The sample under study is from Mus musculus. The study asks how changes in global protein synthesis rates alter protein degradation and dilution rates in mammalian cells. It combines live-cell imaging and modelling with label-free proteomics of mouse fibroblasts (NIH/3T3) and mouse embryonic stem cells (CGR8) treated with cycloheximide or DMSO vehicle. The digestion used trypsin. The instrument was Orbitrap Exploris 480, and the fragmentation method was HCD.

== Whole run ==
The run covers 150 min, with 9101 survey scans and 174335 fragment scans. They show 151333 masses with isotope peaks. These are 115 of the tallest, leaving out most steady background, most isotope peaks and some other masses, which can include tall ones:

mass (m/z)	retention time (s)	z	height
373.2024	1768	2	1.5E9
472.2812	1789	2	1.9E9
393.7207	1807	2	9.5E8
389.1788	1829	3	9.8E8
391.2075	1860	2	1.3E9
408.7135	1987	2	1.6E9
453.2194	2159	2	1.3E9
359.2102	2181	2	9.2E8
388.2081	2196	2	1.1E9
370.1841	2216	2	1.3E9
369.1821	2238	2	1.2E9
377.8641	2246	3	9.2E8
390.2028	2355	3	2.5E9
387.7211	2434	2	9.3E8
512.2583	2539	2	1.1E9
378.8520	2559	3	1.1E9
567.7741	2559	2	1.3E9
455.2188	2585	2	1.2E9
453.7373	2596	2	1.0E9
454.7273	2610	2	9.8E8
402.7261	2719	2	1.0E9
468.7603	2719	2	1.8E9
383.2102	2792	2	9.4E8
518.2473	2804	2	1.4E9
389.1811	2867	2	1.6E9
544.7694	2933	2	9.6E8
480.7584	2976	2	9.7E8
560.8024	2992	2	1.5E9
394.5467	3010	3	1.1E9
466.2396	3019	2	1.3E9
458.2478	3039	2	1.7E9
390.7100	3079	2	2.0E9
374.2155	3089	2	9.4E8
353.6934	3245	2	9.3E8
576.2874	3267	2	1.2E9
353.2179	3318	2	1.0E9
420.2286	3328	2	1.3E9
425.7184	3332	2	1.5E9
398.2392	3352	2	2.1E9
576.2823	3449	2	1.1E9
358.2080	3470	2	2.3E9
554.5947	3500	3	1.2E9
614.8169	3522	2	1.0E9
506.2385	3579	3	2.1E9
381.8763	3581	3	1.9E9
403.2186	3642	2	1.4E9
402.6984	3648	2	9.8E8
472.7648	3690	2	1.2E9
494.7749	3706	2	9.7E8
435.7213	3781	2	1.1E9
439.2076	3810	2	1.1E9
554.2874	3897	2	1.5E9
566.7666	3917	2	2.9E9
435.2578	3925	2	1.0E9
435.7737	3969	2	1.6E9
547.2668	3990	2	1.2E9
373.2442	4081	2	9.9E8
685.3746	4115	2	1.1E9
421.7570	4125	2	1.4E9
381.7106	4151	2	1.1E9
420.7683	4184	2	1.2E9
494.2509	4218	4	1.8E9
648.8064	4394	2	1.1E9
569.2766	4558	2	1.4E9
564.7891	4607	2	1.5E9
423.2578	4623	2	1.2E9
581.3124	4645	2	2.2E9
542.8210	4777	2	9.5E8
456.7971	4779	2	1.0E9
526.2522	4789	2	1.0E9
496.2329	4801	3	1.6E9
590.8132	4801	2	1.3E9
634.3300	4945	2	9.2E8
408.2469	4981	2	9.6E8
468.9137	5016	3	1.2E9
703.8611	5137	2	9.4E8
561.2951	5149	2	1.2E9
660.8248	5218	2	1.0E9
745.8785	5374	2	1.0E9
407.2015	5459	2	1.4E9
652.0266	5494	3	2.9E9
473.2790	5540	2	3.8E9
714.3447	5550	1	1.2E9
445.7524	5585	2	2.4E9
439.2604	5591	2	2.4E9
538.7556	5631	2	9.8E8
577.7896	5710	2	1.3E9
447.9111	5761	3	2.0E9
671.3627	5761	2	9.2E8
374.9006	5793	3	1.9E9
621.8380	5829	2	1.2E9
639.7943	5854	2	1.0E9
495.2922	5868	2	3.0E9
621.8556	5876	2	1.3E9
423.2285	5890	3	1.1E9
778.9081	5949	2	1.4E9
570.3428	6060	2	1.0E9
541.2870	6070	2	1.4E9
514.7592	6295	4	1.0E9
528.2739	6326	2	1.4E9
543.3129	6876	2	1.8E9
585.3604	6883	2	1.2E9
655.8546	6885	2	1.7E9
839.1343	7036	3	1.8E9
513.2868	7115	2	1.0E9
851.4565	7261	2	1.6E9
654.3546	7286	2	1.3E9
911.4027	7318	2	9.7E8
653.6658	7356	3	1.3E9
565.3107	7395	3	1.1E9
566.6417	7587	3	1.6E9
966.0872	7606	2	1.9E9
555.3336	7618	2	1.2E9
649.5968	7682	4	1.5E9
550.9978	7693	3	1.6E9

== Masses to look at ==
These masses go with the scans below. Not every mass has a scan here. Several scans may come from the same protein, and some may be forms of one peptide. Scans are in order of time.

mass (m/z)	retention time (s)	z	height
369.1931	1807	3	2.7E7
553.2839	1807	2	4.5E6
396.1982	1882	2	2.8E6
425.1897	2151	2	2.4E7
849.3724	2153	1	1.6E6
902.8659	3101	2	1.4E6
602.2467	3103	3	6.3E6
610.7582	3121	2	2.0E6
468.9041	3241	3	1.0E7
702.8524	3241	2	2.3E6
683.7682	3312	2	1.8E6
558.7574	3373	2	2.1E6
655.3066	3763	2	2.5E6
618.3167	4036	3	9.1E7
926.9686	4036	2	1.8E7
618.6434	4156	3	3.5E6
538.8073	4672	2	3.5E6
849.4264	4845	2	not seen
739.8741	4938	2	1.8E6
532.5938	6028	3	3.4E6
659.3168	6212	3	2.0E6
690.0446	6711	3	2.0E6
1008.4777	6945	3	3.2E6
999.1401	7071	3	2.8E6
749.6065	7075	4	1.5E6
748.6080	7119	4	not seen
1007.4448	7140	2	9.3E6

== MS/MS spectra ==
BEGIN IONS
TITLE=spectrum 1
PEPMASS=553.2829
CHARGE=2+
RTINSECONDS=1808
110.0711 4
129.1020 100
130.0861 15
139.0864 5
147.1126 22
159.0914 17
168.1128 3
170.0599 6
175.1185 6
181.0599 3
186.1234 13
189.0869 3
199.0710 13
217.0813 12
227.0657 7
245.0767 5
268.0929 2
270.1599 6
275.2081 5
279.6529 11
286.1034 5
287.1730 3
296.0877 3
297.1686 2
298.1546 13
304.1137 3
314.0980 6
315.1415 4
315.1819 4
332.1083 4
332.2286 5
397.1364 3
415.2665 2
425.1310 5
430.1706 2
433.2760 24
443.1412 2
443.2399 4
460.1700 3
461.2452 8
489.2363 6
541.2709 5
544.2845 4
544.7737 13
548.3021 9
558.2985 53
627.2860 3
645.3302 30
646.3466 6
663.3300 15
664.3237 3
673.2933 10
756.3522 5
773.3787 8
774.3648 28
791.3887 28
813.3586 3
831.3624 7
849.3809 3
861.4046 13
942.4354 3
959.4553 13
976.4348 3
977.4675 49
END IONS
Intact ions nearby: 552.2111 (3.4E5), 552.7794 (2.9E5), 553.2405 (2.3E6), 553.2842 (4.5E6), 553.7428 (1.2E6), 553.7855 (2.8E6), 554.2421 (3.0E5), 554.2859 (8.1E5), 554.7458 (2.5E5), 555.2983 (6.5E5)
Possible identities:
#1 KWQDDTGKK [99%]
Explained peaks: 147.1126 (y1); 275.2081 (y2); 332.2286 (y3); 433.2760 (y4); 548.3021 (y5); 663.3300 (y6); 791.3887 (y7); 977.4675 (y8); 489.2363 (y8^2); 315.1819 (b2); 443.2399 (b3); 673.2933 (b5); 831.3624 (b7); 959.4553 (b8); 129.1020 (y1-H2O); 130.0861 (y1-NH3); 415.2665 (y4-H2O); 773.3787 (y7-H2O); 774.3648 (y7-NH3); 297.1686 (b2-H2O); 298.1546 (b2-NH3); 813.3586 (b7-H2O); 942.4354 (b8-NH3); 544.2845 (p-H2O^2); 544.7737 (p-NH3^2); 186.1234 (int GK); 189.0869 (int DT-CO); 199.0710 (int DT-H2O); 217.0813 (int DT); 287.1730 (int TGK); 430.1706 (int WQD); 460.1700 (int QDDT); 159.0914 (imm. W)
Apparently also in the isolation window: EDSESPGTQR, 2+, precursor 553.24. Ions: 175.1185 (y1); 245.0767 (b2); 332.1083 (b3); 461.2452 (y4); 558.2985 (y5); 645.3302 (y6); 861.4046 (y8); 976.4348 (y9)

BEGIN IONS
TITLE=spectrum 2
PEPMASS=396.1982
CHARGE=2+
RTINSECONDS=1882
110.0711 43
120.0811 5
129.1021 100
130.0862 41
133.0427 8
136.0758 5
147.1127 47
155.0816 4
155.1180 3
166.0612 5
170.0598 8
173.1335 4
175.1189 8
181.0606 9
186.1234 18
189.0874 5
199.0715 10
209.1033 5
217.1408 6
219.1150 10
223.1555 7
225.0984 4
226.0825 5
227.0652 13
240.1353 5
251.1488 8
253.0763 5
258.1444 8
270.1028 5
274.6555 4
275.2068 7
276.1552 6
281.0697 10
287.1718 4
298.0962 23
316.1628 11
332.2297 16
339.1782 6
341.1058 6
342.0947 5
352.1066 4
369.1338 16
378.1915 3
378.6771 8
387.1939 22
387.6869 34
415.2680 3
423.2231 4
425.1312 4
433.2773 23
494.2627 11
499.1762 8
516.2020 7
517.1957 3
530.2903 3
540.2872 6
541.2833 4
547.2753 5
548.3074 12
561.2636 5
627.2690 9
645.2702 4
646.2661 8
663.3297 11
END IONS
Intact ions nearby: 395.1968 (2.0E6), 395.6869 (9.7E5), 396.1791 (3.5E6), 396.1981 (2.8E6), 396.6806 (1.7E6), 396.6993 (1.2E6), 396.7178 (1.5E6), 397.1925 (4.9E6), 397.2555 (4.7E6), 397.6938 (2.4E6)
Against scan 1, the neutral mass is about 314.17 Da lighter. Recurring here: that scan's y1, y2, y3, y4, y5 and y6.
Possible identities:
#1 QDDTGKK [99%]
Explained peaks: 147.1127 (y1); 275.2068 (y2); 332.2297 (y3); 433.2773 (y4); 217.1408 (y4^2); 548.3074 (y5); 274.6555 (y5^2); 663.3297 (y6); 129.1021 (y1-H2O); 130.0862 (y1-NH3); 415.2680 (y4-H2O); 530.2903 (y5-H2O); 226.0825 (b2-H2O); 227.0652 (b2-NH3); 341.1058 (b3-H2O); 342.0947 (b3-NH3); 499.1762 (b5-H2O); 627.2690 (b6-H2O); 387.1939 (p-H2O^2); 387.6869 (p-NH3^2); 287.1718 (int TGK)

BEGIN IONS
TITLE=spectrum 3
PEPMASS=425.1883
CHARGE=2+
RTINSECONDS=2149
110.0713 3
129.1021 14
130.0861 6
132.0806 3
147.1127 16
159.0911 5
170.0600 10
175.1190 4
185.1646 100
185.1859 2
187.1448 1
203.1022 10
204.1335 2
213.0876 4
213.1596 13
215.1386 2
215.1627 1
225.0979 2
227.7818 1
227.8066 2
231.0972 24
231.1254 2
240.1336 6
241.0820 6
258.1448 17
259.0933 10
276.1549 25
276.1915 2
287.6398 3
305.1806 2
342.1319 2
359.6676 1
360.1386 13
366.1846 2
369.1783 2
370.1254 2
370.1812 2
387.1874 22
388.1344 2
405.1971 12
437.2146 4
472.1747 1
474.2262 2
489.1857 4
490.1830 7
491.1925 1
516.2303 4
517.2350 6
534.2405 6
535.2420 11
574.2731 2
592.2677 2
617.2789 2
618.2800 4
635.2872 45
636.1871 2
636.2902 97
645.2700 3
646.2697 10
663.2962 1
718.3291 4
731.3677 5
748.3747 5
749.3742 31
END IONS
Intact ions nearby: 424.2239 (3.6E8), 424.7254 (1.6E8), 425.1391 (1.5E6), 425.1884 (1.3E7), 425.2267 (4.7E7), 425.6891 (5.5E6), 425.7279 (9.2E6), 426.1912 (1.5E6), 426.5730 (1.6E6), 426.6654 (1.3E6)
Possible identities:
#1 WQDDTGK [90%]
Explained peaks: 147.1127 (y1); 204.1335 (y2); 305.1806 (y3); 535.2420 (y5); 663.2962 (y6); 129.1021 (y1-H2O); 130.0861 (y1-NH3); 517.2350 (y5-H2O); 646.2697 (y6-NH3); 159.0911 (imm. W)
Apparently also in the isolation window: VITEEEK, 2+, precursor 424.22. Ions: 213.1596 (b2); 276.1549 (y2); 405.1971 (y3); 534.2405 (y4); 635.2872 (y5); 748.3747 (y6)

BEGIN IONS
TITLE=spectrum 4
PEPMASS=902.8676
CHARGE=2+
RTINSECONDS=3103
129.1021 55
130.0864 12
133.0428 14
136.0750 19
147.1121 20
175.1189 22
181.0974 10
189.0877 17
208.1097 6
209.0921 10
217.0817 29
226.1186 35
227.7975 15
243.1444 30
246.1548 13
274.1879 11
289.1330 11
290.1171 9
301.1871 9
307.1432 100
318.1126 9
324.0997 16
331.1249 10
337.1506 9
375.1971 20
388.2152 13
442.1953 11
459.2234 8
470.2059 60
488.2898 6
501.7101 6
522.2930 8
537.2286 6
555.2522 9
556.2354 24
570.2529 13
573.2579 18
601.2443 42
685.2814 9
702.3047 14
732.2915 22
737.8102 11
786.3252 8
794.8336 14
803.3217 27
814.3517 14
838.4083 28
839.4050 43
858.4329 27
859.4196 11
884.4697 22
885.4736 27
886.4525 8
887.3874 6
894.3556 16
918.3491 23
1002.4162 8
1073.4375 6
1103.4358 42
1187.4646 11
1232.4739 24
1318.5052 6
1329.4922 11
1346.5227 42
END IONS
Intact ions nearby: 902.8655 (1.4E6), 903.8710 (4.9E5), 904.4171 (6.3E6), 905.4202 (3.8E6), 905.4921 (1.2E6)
Possible identities:
#1 SENKNEGQDAMMYC[+57.0215]K [99%]
Explained peaks: 147.1121 (y1); 307.1432 (y2); 470.2059 (y3); 601.2443 (y4); 732.2915 (y5); 803.3217 (y6); 918.3491 (y7); 1103.4358 (y9); 1232.4739 (y10); 1346.5227 (y11); 737.8102 (y12^2); 794.8336 (y13^2); 217.0817 (b2); 331.1249 (b3); 459.2234 (b4); 573.2579 (b5); 702.3047 (b6); 887.3874 (b8); 1002.4162 (b9); 501.7101 (b9^2); 1073.4375 (b10); 537.2286 (b10^2); 129.1021 (y1-H2O); 130.0864 (y1-NH3); 289.1330 (y2-H2O); 290.1171 (y2-NH3); 1329.4922 (y11-NH3); 786.3252 (y13-NH3^2); 442.1953 (b4-NH3); 555.2522 (b5-H2O); 556.2354 (b5-NH3); 685.2814 (b6-NH3); 1187.4646 (b11-NH3); 1318.5052 (b12-NH3); 189.0877 (a2); 894.3556 (p-NH3^2); 243.1444 (int NK); 318.1126 (int DAM); 324.0997 (int YC[+57.0215]); 133.0428 (imm. C(cam)); 136.0750 (imm. Y)

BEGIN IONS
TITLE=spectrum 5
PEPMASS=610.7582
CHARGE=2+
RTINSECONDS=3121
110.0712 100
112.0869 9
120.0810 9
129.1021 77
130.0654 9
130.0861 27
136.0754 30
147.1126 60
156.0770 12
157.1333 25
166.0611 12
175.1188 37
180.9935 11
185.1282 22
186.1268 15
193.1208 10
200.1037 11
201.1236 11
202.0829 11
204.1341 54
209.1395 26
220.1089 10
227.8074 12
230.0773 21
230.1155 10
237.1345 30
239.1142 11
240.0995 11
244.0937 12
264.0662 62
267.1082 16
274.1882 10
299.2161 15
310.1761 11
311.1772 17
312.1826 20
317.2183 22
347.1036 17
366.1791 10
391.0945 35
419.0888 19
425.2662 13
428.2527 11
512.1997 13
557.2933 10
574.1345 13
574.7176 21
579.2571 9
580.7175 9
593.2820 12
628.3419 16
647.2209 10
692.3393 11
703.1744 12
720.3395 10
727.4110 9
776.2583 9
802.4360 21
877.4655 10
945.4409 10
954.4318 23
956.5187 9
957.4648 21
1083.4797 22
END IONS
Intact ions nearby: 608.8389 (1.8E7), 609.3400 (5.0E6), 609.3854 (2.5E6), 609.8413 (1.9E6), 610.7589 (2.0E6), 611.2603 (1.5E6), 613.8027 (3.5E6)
Possible identities:
#1 VHELNEEIGK plus an iron(III) ion in place of three protons (+52.911 Da), site not determined [90%]
Explained peaks: 147.1126 (y1); 204.1341 (y2); 317.2183 (y3); 802.4360 (y7); 237.1345 (b2); 419.0888 (b3); 129.1021 (y1-H2O); 130.0861 (y1-NH3); 428.2527 (y4-H2O); 557.2933 (y5-H2O); 209.1395 (a2); 391.0945 (a3); 110.0712 (imm. H)

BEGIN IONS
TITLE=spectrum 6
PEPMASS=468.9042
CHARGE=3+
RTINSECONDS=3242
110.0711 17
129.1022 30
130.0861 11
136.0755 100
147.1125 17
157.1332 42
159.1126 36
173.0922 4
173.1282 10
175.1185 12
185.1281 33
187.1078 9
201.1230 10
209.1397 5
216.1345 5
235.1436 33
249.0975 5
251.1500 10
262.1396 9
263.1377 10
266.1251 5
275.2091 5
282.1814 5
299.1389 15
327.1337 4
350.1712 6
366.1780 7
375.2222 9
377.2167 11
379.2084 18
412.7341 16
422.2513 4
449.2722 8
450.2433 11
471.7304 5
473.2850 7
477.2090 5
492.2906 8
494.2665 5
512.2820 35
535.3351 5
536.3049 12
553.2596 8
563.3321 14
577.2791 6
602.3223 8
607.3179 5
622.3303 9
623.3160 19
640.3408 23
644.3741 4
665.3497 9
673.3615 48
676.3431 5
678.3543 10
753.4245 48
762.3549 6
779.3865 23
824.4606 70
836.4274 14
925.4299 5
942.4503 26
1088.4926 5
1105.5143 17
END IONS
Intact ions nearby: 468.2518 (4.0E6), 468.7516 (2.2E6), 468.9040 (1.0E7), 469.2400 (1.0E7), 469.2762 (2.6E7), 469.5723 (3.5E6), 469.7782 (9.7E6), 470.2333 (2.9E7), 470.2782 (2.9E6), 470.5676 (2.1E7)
Possible identities:
#1 ISVYYNESSSKK [99%]
Explained peaks: 147.1125 (y1); 275.2091 (y2); 449.2722 (y4); 536.3049 (y5); 665.3497 (y6); 779.3865 (y7); 942.4503 (y8); 471.7304 (y8^2); 1105.5143 (y9); 553.2596 (y9^2); 201.1230 (b2); 129.1022 (y1-H2O); 130.0861 (y1-NH3); 216.1345 (y4-H2O^2); 762.3549 (y7-NH3); 925.4299 (y8-NH3); 1088.4926 (y9-NH3); 282.1814 (b3-H2O); 173.1282 (a2); 350.1712 (int SVY); 136.0755 (imm. Y)
Apparently also in the isolation window: IAIQHLDK, 2+, precursor 469.28. Ions: 185.1281 (b2); 262.1396 (y2); 375.2222 (y3); 512.2820 (y4); 563.3321 (b5); 640.3408 (y5); 753.4245 (y6); 824.4606 (y7)

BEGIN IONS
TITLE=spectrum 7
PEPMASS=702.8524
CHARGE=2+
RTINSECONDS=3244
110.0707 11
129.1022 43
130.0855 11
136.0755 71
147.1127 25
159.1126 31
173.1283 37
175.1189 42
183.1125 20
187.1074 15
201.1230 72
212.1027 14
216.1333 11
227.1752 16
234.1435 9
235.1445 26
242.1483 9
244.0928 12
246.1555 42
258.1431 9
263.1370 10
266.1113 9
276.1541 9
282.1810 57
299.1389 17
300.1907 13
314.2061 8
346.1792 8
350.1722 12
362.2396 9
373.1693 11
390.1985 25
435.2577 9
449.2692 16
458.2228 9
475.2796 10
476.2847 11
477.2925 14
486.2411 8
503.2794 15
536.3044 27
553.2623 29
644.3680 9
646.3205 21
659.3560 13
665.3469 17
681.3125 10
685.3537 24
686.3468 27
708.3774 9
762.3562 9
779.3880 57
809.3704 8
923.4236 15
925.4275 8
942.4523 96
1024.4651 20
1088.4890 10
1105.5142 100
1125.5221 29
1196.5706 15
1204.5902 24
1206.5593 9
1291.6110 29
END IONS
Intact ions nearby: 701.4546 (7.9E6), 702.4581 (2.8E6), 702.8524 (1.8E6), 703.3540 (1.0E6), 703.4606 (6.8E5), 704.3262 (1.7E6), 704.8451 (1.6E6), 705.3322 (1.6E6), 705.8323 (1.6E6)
Same neutral mass as scan 6, in a different charge state and at about the same time. Recurring here: scan 6's y1, y4, y5, y6, y7, y8, y9 and y9^2.
Possible identities:
#1 ISVYYNESSSKK [98%]
Explained peaks: 147.1127 (y1); 362.2396 (y3); 449.2692 (y4); 536.3044 (y5); 665.3469 (y6); 779.3880 (y7); 390.1985 (y7^2); 942.4523 (y8); 1105.5142 (y9); 553.2623 (y9^2); 1204.5902 (y10); 1291.6110 (y11); 201.1230 (b2); 300.1907 (b3); 129.1022 (y1-H2O); 130.0855 (y1-NH3); 762.3562 (y7-NH3); 925.4275 (y8-NH3); 1088.4890 (y9-NH3); 183.1125 (b2-H2O); 282.1810 (b3-H2O); 173.1283 (a2); 159.1126 (int SV-CO); 187.1074 (int SV); 216.1333 (int SK); 235.1445 (int VY-CO); 244.0928 (int NE); 263.1370 (int VY); 350.1722 (int SVY); 136.0755 (imm. Y)

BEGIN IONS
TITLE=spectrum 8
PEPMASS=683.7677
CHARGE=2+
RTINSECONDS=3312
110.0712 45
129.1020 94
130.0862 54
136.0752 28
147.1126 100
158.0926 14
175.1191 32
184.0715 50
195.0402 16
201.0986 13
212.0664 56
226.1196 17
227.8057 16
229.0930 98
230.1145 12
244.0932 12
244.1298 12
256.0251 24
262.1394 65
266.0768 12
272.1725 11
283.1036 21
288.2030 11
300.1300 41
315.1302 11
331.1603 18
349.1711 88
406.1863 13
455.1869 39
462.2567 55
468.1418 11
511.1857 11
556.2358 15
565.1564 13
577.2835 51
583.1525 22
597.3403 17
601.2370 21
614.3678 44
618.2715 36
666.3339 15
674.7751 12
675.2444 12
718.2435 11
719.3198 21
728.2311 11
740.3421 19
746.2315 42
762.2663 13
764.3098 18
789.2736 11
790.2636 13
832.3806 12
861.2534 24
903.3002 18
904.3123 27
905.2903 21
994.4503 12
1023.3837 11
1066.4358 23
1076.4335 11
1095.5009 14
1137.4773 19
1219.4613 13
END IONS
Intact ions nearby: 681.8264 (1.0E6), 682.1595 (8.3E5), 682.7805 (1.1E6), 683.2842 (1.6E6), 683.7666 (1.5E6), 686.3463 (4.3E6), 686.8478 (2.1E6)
Possible identities:
#1 NNASTDYDLSDK, carrying an aluminium ion in place of three protons (+23.958 Da) at an undetermined site [90%]
Explained peaks: 147.1126 (y1); 262.1394 (y2); 349.1711 (y3); 462.2567 (y4); 577.2835 (y5); 740.3421 (y6); 229.0930 (b2); 300.1300 (b3); 790.2636 (b7); 905.2903 (b8); 129.1020 (y1-H2O); 130.0862 (y1-NH3); 244.1298 (y2-H2O); 331.1603 (y3-H2O); 212.0664 (b2-NH3); 283.1036 (b3-NH3); 201.0986 (a2); 762.2663 (a7); 136.0752 (imm. Y)

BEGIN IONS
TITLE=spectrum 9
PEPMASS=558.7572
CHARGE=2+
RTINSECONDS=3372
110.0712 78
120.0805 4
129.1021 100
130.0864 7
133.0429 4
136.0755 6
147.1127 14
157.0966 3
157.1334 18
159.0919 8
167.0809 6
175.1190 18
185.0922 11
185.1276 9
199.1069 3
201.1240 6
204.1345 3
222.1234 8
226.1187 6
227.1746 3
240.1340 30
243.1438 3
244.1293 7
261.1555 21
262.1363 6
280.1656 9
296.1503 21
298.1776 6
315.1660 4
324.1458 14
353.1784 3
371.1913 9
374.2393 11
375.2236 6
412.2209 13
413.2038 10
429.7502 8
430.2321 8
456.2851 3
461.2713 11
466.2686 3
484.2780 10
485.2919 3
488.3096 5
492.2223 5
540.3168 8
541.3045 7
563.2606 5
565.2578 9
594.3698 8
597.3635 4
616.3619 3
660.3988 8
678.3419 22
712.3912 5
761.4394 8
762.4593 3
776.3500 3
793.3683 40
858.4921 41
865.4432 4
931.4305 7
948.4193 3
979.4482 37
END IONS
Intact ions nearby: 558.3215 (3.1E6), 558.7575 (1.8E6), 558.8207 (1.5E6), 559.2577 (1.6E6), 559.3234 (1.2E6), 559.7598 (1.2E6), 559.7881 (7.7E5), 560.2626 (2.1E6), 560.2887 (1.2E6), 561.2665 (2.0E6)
Possible identities:
#1 HWDISSSER [99%]
Explained peaks: 175.1190 (y1); 565.2578 (y5); 678.3419 (y6); 793.3683 (y7); 979.4482 (y8); 324.1458 (b2); 776.3500 (y7-NH3); 296.1503 (a2); 110.0712 (imm. H); 159.0919 (imm. W)

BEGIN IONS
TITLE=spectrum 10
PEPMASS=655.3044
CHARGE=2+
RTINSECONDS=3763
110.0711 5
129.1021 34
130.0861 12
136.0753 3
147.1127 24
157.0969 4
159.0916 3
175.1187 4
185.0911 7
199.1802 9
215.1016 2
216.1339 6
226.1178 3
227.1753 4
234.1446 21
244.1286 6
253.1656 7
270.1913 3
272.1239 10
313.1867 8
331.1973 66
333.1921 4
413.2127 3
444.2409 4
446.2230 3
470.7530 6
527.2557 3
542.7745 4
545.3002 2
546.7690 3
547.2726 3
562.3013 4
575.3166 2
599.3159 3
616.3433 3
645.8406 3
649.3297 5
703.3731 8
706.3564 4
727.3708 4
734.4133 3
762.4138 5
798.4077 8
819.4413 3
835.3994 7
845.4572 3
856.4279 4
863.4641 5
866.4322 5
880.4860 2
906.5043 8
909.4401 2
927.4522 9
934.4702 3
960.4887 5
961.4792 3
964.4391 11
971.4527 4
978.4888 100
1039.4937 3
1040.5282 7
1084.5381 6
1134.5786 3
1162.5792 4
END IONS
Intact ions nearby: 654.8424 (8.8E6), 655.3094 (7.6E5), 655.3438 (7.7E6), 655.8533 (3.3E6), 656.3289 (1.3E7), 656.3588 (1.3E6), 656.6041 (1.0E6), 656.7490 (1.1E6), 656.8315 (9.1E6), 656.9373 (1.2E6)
Possible identities:
#1 VDNDYSALQER [90%]
Explained peaks: 175.1187 (y1); 545.3002 (y4); 616.3433 (y5); 703.3731 (y6); 866.4322 (y7); 215.1016 (b2); 599.3159 (y5-NH3); 964.4391 (y8-NH3); 136.0753 (imm. Y)

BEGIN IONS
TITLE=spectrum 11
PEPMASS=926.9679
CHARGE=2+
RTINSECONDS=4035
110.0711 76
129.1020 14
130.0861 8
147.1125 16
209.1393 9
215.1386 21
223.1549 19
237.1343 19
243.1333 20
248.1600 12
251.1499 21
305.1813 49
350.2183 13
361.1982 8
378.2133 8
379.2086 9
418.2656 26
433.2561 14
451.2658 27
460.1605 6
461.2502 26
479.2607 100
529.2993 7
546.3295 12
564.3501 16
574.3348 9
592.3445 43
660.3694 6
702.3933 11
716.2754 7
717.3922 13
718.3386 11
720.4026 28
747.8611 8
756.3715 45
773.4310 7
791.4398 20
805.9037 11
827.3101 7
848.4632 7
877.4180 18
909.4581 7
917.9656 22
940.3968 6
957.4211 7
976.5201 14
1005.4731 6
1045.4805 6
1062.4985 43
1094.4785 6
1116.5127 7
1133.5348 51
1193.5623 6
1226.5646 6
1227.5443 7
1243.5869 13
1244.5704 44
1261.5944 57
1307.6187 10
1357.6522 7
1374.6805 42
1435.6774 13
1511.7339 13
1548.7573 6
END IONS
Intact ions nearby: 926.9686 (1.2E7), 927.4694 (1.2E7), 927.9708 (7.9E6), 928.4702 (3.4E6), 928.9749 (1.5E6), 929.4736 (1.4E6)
Possible identities:
#1 EIVHIQAGQC[+57.0215]GNQIGTK [99%]
Explained peaks: 147.1125 (y1); 248.1600 (y2); 305.1813 (y3); 418.2656 (y4); 546.3295 (y5); 660.3694 (y6); 717.3922 (y7); 877.4180 (y8); 1005.4731 (y9); 1062.4985 (y10); 1133.5348 (y11); 1261.5944 (y12); 1374.6805 (y13); 1511.7339 (y14); 756.3715 (y14^2); 805.9037 (y15^2); 243.1333 (b2); 479.2607 (b4); 592.3445 (b5); 720.4026 (b6); 791.4398 (b7); 848.4632 (b8); 976.5201 (b9); 1193.5623 (b11); 1307.6187 (b12); 1435.6774 (b13); 718.3386 (b13^2); 1548.7573 (b14); 129.1020 (y1-H2O); 130.0861 (y1-NH3); 529.2993 (y5-NH3); 1045.4805 (y10-NH3); 1116.5127 (y11-NH3); 1243.5869 (y12-H2O); 1244.5704 (y12-NH3); 1357.6522 (y13-NH3); 747.8611 (y14-NH3^2); 461.2502 (b4-H2O); 574.3348 (b5-H2O); 702.3933 (b6-H2O); 773.4310 (b7-H2O); 215.1386 (a2); 451.2658 (a4); 564.3501 (a5); 917.9656 (p-H2O^2); 209.1393 (int VH-CO); 223.1549 (int HI-CO); 237.1343 (int VH); 251.1499 (int HI); 350.2183 (int IVH); 379.2086 (int HIQ); 460.1605 (int QC[+57.0215]GN); 110.0711 (imm. H)

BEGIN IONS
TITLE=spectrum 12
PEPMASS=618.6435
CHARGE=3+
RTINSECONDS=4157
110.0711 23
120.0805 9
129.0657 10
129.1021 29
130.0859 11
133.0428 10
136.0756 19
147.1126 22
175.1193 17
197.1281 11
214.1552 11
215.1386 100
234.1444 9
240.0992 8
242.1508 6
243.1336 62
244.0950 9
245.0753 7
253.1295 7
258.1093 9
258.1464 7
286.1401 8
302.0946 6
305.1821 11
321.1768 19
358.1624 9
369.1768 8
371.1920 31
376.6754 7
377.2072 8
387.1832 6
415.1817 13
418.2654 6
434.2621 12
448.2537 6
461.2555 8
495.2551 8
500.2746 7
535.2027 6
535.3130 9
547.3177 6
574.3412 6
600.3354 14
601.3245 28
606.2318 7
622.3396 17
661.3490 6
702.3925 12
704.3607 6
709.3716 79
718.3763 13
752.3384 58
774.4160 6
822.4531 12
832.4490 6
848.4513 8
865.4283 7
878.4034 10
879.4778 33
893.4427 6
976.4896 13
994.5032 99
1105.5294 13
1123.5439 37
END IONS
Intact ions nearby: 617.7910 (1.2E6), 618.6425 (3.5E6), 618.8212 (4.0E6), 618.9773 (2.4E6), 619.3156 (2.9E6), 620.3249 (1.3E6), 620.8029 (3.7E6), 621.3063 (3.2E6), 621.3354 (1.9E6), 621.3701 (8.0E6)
Against scan 11, the neutral mass is about 0.99 Da heavier. Shared peaks include that scan's b2, y1, y3 and y4. Moved by the same mass: that scan's y6 to 661.3490, y7 to 718.3763, y8 to 878.4034.
Possible identities:
#1 EIVHIQAGQC[+57.0215]GNQ[+0.9840]IGTK [70%]
#2 EIVHIQAGQC[+57.0215]GN[+0.9840]QIGTK [25%]
Localization is not certain.
Explained peaks (best match): 147.1126 (y1); 305.1821 (y3); 418.2654 (y4); 661.3490 (y6); 718.3763 (y7); 878.4034 (y8); 243.1336 (b2); 129.1021 (y1-H2O); 130.0859 (y1-NH3); 461.2555 (b4-H2O); 702.3925 (b6-H2O); 774.4160 (b7-NH3); 215.1386 (a2); 110.0711 (imm. H); 133.0428 (imm. C(cam))

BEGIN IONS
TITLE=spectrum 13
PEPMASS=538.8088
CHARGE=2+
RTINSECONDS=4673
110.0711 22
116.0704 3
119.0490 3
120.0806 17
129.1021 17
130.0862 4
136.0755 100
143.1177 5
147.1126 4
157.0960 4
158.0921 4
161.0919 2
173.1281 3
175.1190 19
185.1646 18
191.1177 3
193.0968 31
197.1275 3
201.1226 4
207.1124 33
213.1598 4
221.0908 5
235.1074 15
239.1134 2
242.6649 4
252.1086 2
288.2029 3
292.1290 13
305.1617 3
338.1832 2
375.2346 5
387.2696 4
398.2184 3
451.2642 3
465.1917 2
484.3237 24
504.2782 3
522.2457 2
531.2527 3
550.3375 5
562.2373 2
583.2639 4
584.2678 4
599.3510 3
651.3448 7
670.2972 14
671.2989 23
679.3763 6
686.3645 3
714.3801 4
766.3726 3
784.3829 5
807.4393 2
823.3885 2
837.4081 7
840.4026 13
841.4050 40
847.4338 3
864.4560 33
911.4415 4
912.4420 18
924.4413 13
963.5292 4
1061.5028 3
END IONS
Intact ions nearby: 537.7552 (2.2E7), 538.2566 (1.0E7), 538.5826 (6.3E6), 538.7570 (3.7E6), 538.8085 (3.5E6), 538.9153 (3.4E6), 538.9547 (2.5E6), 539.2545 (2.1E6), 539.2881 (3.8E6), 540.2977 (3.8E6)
Possible identities:
#1 LVGQEVLYR [99%]
Explained peaks: 175.1190 (y1); 338.1832 (y2); 451.2642 (y3); 550.3375 (y4); 679.3763 (y5); 807.4393 (y6); 864.4560 (y7); 963.5292 (y8); 213.1598 (b2); 158.0921 (y1-NH3); 847.4338 (y7-NH3); 185.1646 (a2); 136.0755 (imm. Y)
Apparently also in the isolation window: YAGLSTC[+57.0215]FR, 2+, precursor 537.75. Ions: 235.1074 (b2); 292.1290 (b3); 583.2639 (y4); 670.2972 (y5); 840.4026 (y7); 911.4415 (y8)

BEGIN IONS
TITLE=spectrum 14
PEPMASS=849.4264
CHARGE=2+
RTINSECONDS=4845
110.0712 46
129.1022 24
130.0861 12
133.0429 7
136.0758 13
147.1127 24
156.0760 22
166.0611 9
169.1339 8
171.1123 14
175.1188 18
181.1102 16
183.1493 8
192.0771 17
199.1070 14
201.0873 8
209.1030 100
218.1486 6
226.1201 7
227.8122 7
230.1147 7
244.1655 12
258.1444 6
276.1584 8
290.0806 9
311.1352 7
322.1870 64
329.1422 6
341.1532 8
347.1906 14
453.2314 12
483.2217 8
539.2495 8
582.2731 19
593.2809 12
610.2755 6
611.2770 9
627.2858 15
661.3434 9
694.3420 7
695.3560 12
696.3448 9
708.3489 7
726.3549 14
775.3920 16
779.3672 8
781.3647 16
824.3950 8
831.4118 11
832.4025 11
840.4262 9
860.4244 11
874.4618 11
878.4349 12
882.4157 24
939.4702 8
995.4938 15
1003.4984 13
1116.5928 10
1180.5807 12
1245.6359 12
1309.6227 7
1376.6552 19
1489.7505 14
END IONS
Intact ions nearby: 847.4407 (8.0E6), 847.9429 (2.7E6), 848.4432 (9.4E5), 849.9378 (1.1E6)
Possible identities:
#1 AHLMEIQ[+0.9840]VNGGTVAEK [99%]
Explained peaks: 147.1127 (y1); 276.1584 (y2); 347.1906 (y3); 661.3434 (y7); 775.3920 (y8); 874.4618 (y9); 1003.4984 (y10); 1116.5928 (y11); 1245.6359 (y12); 1376.6552 (y13); 1489.7505 (y14); 209.1030 (b2); 322.1870 (b3); 453.2314 (b4); 582.2731 (b5); 695.3560 (b6); 824.3950 (b7); 129.1022 (y1-H2O); 130.0861 (y1-NH3); 258.1444 (y2-H2O); 539.2495 (b10-NH3^2); 181.1102 (a2); 840.4262 (p-H2O^2); 171.1123 (int VA); 201.0873 (int AE); 110.0712 (imm. H)

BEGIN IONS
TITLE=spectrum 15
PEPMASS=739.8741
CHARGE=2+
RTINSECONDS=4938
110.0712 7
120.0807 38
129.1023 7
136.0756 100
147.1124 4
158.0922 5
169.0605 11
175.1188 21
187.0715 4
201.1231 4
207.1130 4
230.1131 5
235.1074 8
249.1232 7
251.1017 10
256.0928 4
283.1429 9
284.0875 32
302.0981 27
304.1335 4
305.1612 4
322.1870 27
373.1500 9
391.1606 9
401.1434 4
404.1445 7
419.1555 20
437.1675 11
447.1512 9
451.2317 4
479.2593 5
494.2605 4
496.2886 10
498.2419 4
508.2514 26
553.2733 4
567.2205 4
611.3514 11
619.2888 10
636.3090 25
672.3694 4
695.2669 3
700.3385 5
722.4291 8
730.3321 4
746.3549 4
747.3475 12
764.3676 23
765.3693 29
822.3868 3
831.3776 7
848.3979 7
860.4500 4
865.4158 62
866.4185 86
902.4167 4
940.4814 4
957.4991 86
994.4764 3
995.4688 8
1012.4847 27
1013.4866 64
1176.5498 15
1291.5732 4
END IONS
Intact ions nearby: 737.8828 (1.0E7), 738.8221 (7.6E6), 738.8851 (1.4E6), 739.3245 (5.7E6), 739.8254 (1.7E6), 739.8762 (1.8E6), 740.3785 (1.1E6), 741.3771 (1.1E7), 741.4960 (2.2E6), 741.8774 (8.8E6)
Possible identities:
#1 FSSSIPSTGPETLR [90%]
Explained peaks: 175.1188 (y1); 672.3694 (y6); 860.4500 (y8); 957.4991 (y9); 479.2593 (y9^2); 235.1074 (b2); 158.0922 (y1-NH3); 940.4814 (y9-NH3); 304.1335 (b3-H2O); 391.1606 (b4-H2O); 207.1130 (a2); 120.0807 (imm. F)
Apparently also in the isolation window: EGDYFTQQGEFR, 2+, precursor 738.82. Ions: 187.0715 (b2); 302.0981 (b3); 322.1870 (y2); 451.2317 (y3); 508.2514 (y4); 636.3090 (y5); 764.3676 (y6); 865.4158 (y7); 1012.4847 (y8)

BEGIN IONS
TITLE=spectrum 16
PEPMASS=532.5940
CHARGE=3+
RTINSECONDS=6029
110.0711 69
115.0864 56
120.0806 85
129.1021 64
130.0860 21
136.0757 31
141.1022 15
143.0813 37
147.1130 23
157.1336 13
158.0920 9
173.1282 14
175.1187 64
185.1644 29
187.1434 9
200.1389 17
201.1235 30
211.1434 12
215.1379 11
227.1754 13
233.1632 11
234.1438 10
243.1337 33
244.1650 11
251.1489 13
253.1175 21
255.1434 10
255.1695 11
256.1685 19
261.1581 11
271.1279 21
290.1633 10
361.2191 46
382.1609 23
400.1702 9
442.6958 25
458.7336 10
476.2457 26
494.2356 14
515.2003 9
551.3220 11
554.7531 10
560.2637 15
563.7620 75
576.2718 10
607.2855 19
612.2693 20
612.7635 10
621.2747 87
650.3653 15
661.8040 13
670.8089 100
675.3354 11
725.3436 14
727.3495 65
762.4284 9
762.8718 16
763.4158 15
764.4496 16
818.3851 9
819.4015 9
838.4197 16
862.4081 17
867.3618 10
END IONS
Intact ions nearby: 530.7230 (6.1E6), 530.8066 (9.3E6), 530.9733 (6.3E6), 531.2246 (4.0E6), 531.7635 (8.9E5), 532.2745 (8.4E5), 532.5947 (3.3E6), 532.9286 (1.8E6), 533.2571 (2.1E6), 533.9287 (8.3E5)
Possible identities:
#1 AALVDLEPGTMDSVR and a sodium ion in place of a proton (+21.982 Da), position not fixed by the fragments [90%]
Explained peaks: 175.1187 (y1); 361.2191 (y3); 476.2457 (y4); 607.2855 (y5); 862.4081 (y8); 563.7620 (y10^2); 621.2747 (y11^2); 670.8089 (y12^2); 727.3495 (y13^2); 762.8718 (y14^2); 143.0813 (b2); 256.1685 (b3); 158.0920 (y1-NH3); 554.7531 (y10-H2O^2); 612.2693 (y11-H2O^2); 612.7635 (y11-NH3^2); 661.8040 (y12-H2O^2); 115.0864 (a2)

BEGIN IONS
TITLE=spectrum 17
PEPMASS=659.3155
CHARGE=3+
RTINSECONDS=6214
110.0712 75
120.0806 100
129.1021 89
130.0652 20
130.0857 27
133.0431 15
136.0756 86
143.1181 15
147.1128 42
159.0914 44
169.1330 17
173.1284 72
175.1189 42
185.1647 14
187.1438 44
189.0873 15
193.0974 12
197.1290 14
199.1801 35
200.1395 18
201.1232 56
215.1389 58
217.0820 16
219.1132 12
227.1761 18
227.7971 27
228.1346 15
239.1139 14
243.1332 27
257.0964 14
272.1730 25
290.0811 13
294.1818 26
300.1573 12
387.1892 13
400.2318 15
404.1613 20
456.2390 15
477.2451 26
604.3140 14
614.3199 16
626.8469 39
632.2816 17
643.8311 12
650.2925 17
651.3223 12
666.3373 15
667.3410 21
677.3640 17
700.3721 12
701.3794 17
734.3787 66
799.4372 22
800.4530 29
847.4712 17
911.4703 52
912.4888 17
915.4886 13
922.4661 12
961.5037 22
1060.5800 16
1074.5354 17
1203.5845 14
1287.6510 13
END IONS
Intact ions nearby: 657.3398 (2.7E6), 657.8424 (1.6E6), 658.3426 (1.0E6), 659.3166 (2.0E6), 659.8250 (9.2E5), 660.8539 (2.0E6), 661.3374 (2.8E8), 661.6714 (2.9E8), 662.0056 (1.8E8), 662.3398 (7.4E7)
Possible identities:
#1 SLADIIC[+57.0215]EYPSIHQSSR [90%]
Explained peaks: 175.1189 (y1); 477.2451 (y4); 911.4703 (y8); 456.2390 (y8^2); 1074.5354 (y9); 1203.5845 (y10); 201.1232 (b2); 387.1892 (b4); 173.1284 (a2); 300.1573 (int LAD); 110.0712 (imm. H); 133.0431 (imm. C(cam)); 136.0756 (imm. Y)

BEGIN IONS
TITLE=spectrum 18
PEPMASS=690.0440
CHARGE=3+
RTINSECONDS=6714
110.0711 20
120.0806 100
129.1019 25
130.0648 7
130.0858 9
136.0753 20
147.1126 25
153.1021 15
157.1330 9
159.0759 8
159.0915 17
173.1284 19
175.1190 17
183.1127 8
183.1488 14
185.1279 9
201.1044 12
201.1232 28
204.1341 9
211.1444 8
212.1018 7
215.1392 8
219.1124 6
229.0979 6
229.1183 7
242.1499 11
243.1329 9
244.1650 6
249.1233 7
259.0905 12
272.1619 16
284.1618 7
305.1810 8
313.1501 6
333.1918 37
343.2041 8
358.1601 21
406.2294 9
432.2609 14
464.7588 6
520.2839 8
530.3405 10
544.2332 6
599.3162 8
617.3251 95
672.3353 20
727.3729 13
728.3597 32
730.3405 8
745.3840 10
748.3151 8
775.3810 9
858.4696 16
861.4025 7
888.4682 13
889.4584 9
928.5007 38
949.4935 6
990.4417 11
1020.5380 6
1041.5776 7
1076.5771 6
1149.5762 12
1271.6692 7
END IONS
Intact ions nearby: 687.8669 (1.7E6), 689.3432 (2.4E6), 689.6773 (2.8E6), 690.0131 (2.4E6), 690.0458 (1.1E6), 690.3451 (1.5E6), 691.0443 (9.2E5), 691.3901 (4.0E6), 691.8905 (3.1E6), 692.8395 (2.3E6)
Possible identities:
#1 SAIAVQGGLTELPWDGGLKR [90%]
Explained peaks: 175.1190 (y1); 530.3405 (y5); 928.5007 (y8); 464.7588 (y8^2); 1041.5776 (y9); 1271.6692 (y11); 159.0759 (b2); 272.1619 (b3); 343.2041 (b4); 244.1650 (a3); 159.0915 (imm. W)
Apparently also in the isolation window: VTTMDAELEFAIQPNTTGK, 3+, precursor 689.34. Ions: 147.1126 (y1); 201.1232 (b2); 204.1341 (y2); 305.1810 (y3); 406.2294 (y4); 617.3251 (y6); 745.3840 (y7); 748.3151 (b7); 858.4696 (y8); 861.4025 (b8); 990.4417 (b9); 1076.5771 (y10)

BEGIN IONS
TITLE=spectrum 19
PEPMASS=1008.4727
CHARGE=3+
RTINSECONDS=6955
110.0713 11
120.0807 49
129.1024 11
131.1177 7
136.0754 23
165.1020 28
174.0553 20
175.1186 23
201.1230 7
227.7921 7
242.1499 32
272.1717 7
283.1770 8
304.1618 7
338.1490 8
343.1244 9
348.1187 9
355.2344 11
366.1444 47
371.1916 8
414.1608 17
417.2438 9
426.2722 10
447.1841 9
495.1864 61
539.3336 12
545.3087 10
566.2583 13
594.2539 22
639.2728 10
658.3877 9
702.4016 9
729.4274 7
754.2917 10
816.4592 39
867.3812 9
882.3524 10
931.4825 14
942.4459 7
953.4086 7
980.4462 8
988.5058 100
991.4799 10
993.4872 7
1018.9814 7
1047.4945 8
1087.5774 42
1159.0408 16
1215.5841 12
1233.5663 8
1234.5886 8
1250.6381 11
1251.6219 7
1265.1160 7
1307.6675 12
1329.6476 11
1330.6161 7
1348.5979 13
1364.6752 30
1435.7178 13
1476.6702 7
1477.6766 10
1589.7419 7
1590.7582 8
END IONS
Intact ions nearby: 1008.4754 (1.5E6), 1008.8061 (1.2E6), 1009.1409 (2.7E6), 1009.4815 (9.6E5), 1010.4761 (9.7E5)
Possible identities:
#1 FW[+31.9898]EVISDEHGIDQAGGYVGDSALQLER [90%]
Explained peaks: 175.1186 (y1); 304.1618 (y2); 417.2438 (y3); 545.3087 (y4); 658.3877 (y5); 729.4274 (y6); 816.4592 (y7); 931.4825 (y8); 988.5058 (y9); 1087.5774 (y10); 1250.6381 (y11); 1307.6675 (y12); 1364.6752 (y13); 1435.7178 (y14); 993.4872 (y19^2); 1159.0408 (y22^2); 1215.5841 (y23^2); 1265.1160 (y24^2); 1329.6476 (y25^2); 366.1444 (b2); 495.1864 (b3); 594.2539 (b4); 338.1490 (a2); 566.2583 (a4); 201.1230 (int IS); 242.1499 (int LQ); 348.1187 (int W[+31.9898]E); 355.2344 (int LQL); 371.1916 (int QLE); 426.2722 (int ALQL); 447.1841 (int W[+31.9898]EV); 110.0713 (imm. H); 120.0807 (imm. F); 136.0754 (imm. Y)

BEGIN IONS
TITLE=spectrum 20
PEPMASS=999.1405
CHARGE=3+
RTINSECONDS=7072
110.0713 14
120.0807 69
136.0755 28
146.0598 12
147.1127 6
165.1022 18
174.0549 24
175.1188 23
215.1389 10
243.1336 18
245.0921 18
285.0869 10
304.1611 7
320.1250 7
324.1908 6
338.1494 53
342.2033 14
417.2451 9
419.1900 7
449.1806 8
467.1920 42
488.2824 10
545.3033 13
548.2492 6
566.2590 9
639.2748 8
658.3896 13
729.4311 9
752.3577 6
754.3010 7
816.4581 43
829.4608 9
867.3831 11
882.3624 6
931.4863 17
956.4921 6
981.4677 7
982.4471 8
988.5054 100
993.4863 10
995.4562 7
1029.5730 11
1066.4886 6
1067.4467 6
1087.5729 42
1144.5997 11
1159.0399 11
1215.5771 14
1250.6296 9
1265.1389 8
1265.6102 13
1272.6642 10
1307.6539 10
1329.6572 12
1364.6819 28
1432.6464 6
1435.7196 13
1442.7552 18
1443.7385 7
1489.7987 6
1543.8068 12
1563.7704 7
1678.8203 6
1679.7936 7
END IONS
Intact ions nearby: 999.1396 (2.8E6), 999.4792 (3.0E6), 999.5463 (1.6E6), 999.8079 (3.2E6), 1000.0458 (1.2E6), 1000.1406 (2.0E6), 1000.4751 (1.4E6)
Against scan 19, the neutral mass is about 28.00 Da lighter. Shared peaks include scan 19's y10, y11, y12, y13, y14, y19^2, y22^2 and y23^2. Shifted by that mass: scan 19's b2 to 338.1494, b3 to 467.1920, b4 to 566.2590.
Possible identities:
#1 FW[+3.9949]EVISDEHGIDQAGGYVGDSALQLER [90%]
Explained peaks: 175.1188 (y1); 304.1611 (y2); 417.2451 (y3); 545.3033 (y4); 658.3896 (y5); 729.4311 (y6); 816.4581 (y7); 931.4863 (y8); 988.5054 (y9); 1087.5729 (y10); 1250.6296 (y11); 1307.6539 (y12); 1364.6819 (y13); 1435.7196 (y14); 1563.7704 (y15); 1678.8203 (y16); 993.4863 (y19^2); 1159.0399 (y22^2); 1215.5771 (y23^2); 338.1494 (b2); 467.1920 (b3); 566.2590 (b4); 1432.6464 (b12); 449.1806 (b3-H2O); 548.2492 (b4-H2O); 995.4562 (b18-H2O^2); 215.1389 (int LE-CO); 243.1336 (int LE); 320.1250 (int W[+3.9949]E); 324.1908 (int EVI-H2O); 342.2033 (int EVI); 419.1900 (int W[+3.9949]EV); 110.0713 (imm. H); 120.0807 (imm. F); 136.0755 (imm. Y)

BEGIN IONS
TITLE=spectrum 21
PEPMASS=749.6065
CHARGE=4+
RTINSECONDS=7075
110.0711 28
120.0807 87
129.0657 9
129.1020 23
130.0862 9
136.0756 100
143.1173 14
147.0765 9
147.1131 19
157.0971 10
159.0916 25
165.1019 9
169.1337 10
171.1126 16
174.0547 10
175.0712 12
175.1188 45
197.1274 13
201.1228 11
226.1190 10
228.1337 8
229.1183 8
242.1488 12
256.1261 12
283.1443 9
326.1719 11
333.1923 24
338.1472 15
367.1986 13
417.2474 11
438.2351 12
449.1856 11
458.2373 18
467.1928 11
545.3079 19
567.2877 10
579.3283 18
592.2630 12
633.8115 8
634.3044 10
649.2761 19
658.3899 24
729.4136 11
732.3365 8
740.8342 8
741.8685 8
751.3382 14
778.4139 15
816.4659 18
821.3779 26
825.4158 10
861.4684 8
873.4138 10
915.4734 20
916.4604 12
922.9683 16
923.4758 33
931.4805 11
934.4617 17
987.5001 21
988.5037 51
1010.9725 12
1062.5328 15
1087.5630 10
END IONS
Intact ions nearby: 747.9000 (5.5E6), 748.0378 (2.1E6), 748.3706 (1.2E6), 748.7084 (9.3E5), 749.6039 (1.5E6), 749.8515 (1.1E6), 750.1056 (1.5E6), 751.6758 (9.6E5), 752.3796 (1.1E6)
Possible identities:
#1 FW[+3.9949]EVISDEHGIDQAGGYVGDSALQLER [40%]
#2 other [60%]
Explained peaks: 175.1188 (y1); 417.2474 (y3); 545.3079 (y4); 658.3899 (y5); 729.4136 (y6); 816.4659 (y7); 931.4805 (y8); 988.5037 (y9); 1087.5630 (y10); 338.1472 (b2); 467.1928 (b3); 916.4604 (y18-NH3^2); 449.1856 (b3-H2O); 129.0657 (int AG); 129.1020 (int VG-CO); 143.1173 (int GI-CO); 157.0971 (int VG); 171.1126 (int GI); 201.1228 (int IS); 229.1183 (int EV); 242.1488 (int LQ); 110.0711 (imm. H); 120.0807 (imm. F); 136.0756 (imm. Y); 159.0916 (imm. W)

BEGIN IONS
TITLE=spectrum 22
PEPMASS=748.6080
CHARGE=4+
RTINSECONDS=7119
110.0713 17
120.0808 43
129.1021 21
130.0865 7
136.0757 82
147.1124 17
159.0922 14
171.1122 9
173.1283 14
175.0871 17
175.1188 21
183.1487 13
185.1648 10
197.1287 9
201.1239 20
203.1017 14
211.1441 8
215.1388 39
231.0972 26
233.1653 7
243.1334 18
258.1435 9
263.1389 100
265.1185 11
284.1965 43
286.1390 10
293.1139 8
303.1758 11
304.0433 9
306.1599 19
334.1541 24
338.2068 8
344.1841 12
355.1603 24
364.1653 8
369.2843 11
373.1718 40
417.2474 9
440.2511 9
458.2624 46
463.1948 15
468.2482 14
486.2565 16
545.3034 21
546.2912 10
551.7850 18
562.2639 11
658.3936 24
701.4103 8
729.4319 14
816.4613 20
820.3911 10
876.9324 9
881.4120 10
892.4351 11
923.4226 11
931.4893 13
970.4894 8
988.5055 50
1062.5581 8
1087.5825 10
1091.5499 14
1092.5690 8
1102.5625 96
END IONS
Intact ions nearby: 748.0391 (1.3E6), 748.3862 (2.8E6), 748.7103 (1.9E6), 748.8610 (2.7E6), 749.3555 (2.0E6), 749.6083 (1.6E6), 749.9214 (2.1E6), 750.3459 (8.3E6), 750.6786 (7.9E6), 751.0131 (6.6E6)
Against scan 20, the neutral mass is about 4.00 Da lighter. The peaks in common include scan 20's y3, y4, y5, y6, y7, y8, y9 and y10. Moved by the same mass: that scan's b2 to 334.1541, b3 to 463.1948, b4 to 562.2639.
Possible identities:
#1 FWEVISDEHGIDQAGGYVGDSALQLER [90%]
Explained peaks: 175.1188 (y1); 417.2474 (y3); 545.3034 (y4); 658.3936 (y5); 729.4319 (y6); 816.4613 (y7); 931.4893 (y8); 988.5055 (y9); 1087.5825 (y10); 334.1541 (b2); 463.1948 (b3); 562.2639 (b4); 970.4894 (y9-H2O); 306.1599 (a2); 286.1390 (int GID); 110.0713 (imm. H); 120.0808 (imm. F); 136.0757 (imm. Y); 159.0922 (imm. W)

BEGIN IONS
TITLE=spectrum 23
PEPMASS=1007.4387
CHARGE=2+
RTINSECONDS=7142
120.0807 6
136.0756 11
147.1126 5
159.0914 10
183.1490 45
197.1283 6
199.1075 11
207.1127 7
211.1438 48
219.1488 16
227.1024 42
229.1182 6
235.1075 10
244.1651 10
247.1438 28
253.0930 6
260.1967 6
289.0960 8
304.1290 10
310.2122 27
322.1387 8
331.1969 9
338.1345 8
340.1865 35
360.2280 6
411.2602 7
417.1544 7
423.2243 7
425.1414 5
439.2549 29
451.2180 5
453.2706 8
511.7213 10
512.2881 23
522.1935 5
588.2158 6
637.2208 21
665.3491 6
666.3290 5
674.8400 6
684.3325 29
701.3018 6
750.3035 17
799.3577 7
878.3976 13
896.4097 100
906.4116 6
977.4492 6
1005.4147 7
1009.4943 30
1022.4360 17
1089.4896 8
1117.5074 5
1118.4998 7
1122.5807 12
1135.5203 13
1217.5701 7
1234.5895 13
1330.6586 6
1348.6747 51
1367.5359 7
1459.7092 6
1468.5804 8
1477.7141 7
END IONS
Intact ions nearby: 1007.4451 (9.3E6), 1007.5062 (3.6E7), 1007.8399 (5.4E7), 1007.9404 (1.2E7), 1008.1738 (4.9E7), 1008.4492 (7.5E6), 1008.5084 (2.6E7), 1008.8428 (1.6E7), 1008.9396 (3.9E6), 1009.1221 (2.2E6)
Possible identities:
#1 VFIWTC[+57.0215]DDASGNMWSPK [90%]
Explained peaks: 147.1126 (y1); 244.1651 (y2); 331.1969 (y3); 906.4116 (y8); 977.4492 (y9); 1367.5359 (y12); 1468.5804 (y13); 247.1438 (b2); 360.2280 (b3); 219.1488 (a2); 120.0807 (imm. F); 159.0914 (imm. W)
Apparently also in the isolation window: YASIC[+57.0215]QQNGIVPIVEPEILPDGDHDLK, 3+, precursor 1007.50. Ions: 235.1075 (b2); 260.1967 (y2); 322.1387 (b3); 684.3325 (y6); 799.3577 (y7); 896.4097 (y8); 1009.4943 (y9); 1022.4360 (b9); 1122.5807 (y10); 1135.5203 (b10); 1234.5895 (b11); 1348.6747 (y12); 1477.7141 (y13)

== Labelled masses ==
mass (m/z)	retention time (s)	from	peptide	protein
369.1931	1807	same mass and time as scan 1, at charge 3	KWQDDTGKK	Rpl3
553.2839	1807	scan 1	KWQDDTGKK	Rpl3
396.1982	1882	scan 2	QDDTGKK	Rpl3
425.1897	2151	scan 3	WQDDTGK	Rpl3
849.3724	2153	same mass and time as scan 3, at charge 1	WQDDTGK	Rpl3
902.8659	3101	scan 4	SENKNEGQDAMMYC[+57.0215]K	Nptn
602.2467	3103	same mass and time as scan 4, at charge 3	SENKNEGQDAMMYC[+57.0215]K	Nptn
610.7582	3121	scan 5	VHELNEEIGK plus an iron(III) ion in place of three protons (+52.911 Da), site not determined	Luc7l2 (or a close relative)
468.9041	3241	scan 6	ISVYYNESSSKK	Tubb6
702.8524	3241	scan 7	ISVYYNESSSKK	Tubb6
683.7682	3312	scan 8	NNASTDYDLSDK plus an aluminium ion in place of three protons (+23.958 Da), site not determined	Rpl3
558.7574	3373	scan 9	HWDISSSER	Dus3l
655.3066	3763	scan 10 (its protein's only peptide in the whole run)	VDNDYSALQER	Uri1 (rests on one peptide)
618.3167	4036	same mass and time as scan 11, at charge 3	EIVHIQAGQC[+57.0215]GNQIGTK	Tubb6
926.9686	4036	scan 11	EIVHIQAGQC[+57.0215]GNQIGTK	Tubb6
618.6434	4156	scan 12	EIVHIQAGQC[+57.0215]GNQ[+0.9840]IGTK (site uncertain)	Tubb6
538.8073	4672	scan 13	LVGQEVLYR	Plaat3
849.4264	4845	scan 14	AHLMEIQ[+0.9840]VNGGTVAEK	Rpl3
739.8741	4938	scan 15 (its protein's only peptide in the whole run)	FSSSIPSTGPETLR	Eda2r (rests on one peptide)
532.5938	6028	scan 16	AALVDLEPGTMDSVR with a sodium ion in place of a proton (+21.982 Da) (unlocalised)	Tubb6
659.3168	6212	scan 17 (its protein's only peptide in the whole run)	SLADIIC[+57.0215]EYPSIHQSSR	Pole2 (rests on one peptide)
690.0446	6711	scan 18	SAIAVQGGLTELPWDGGLKR	Gpat3
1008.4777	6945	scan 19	FW[+31.9898]EVISDEHGIDQAGGYVGDSALQLER	Tubb6
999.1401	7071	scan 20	FW[+3.9949]EVISDEHGIDQAGGYVGDSALQLER	Tubb6
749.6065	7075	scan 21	FW[+3.9949]EVISDEHGIDQAGGYVGDSALQLER (only a guess)	Tubb6, if the peptide is right
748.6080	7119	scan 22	FWEVISDEHGIDQAGGYVGDSALQLER	Tubb6
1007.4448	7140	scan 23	VFIWTC[+57.0215]DDASGNMWSPK	Sec13

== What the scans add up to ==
- Scans 1, 2, 3, 8 and 14: 5 peptides of Large ribosomal subunit protein uL3 (Rpl3, P27659). These scans cover residues 136-144, 178-193 and 301-312 of its 403 residues.
- Scans 6, 7, 11, 12, 16, 19, 20 and 22: 4 peptides of Tubulin beta-6 chain (Tubb6, Q922F4). These scans cover residues 3-58 and 63-77 of its 447 residues. Scan 21 may belong here too.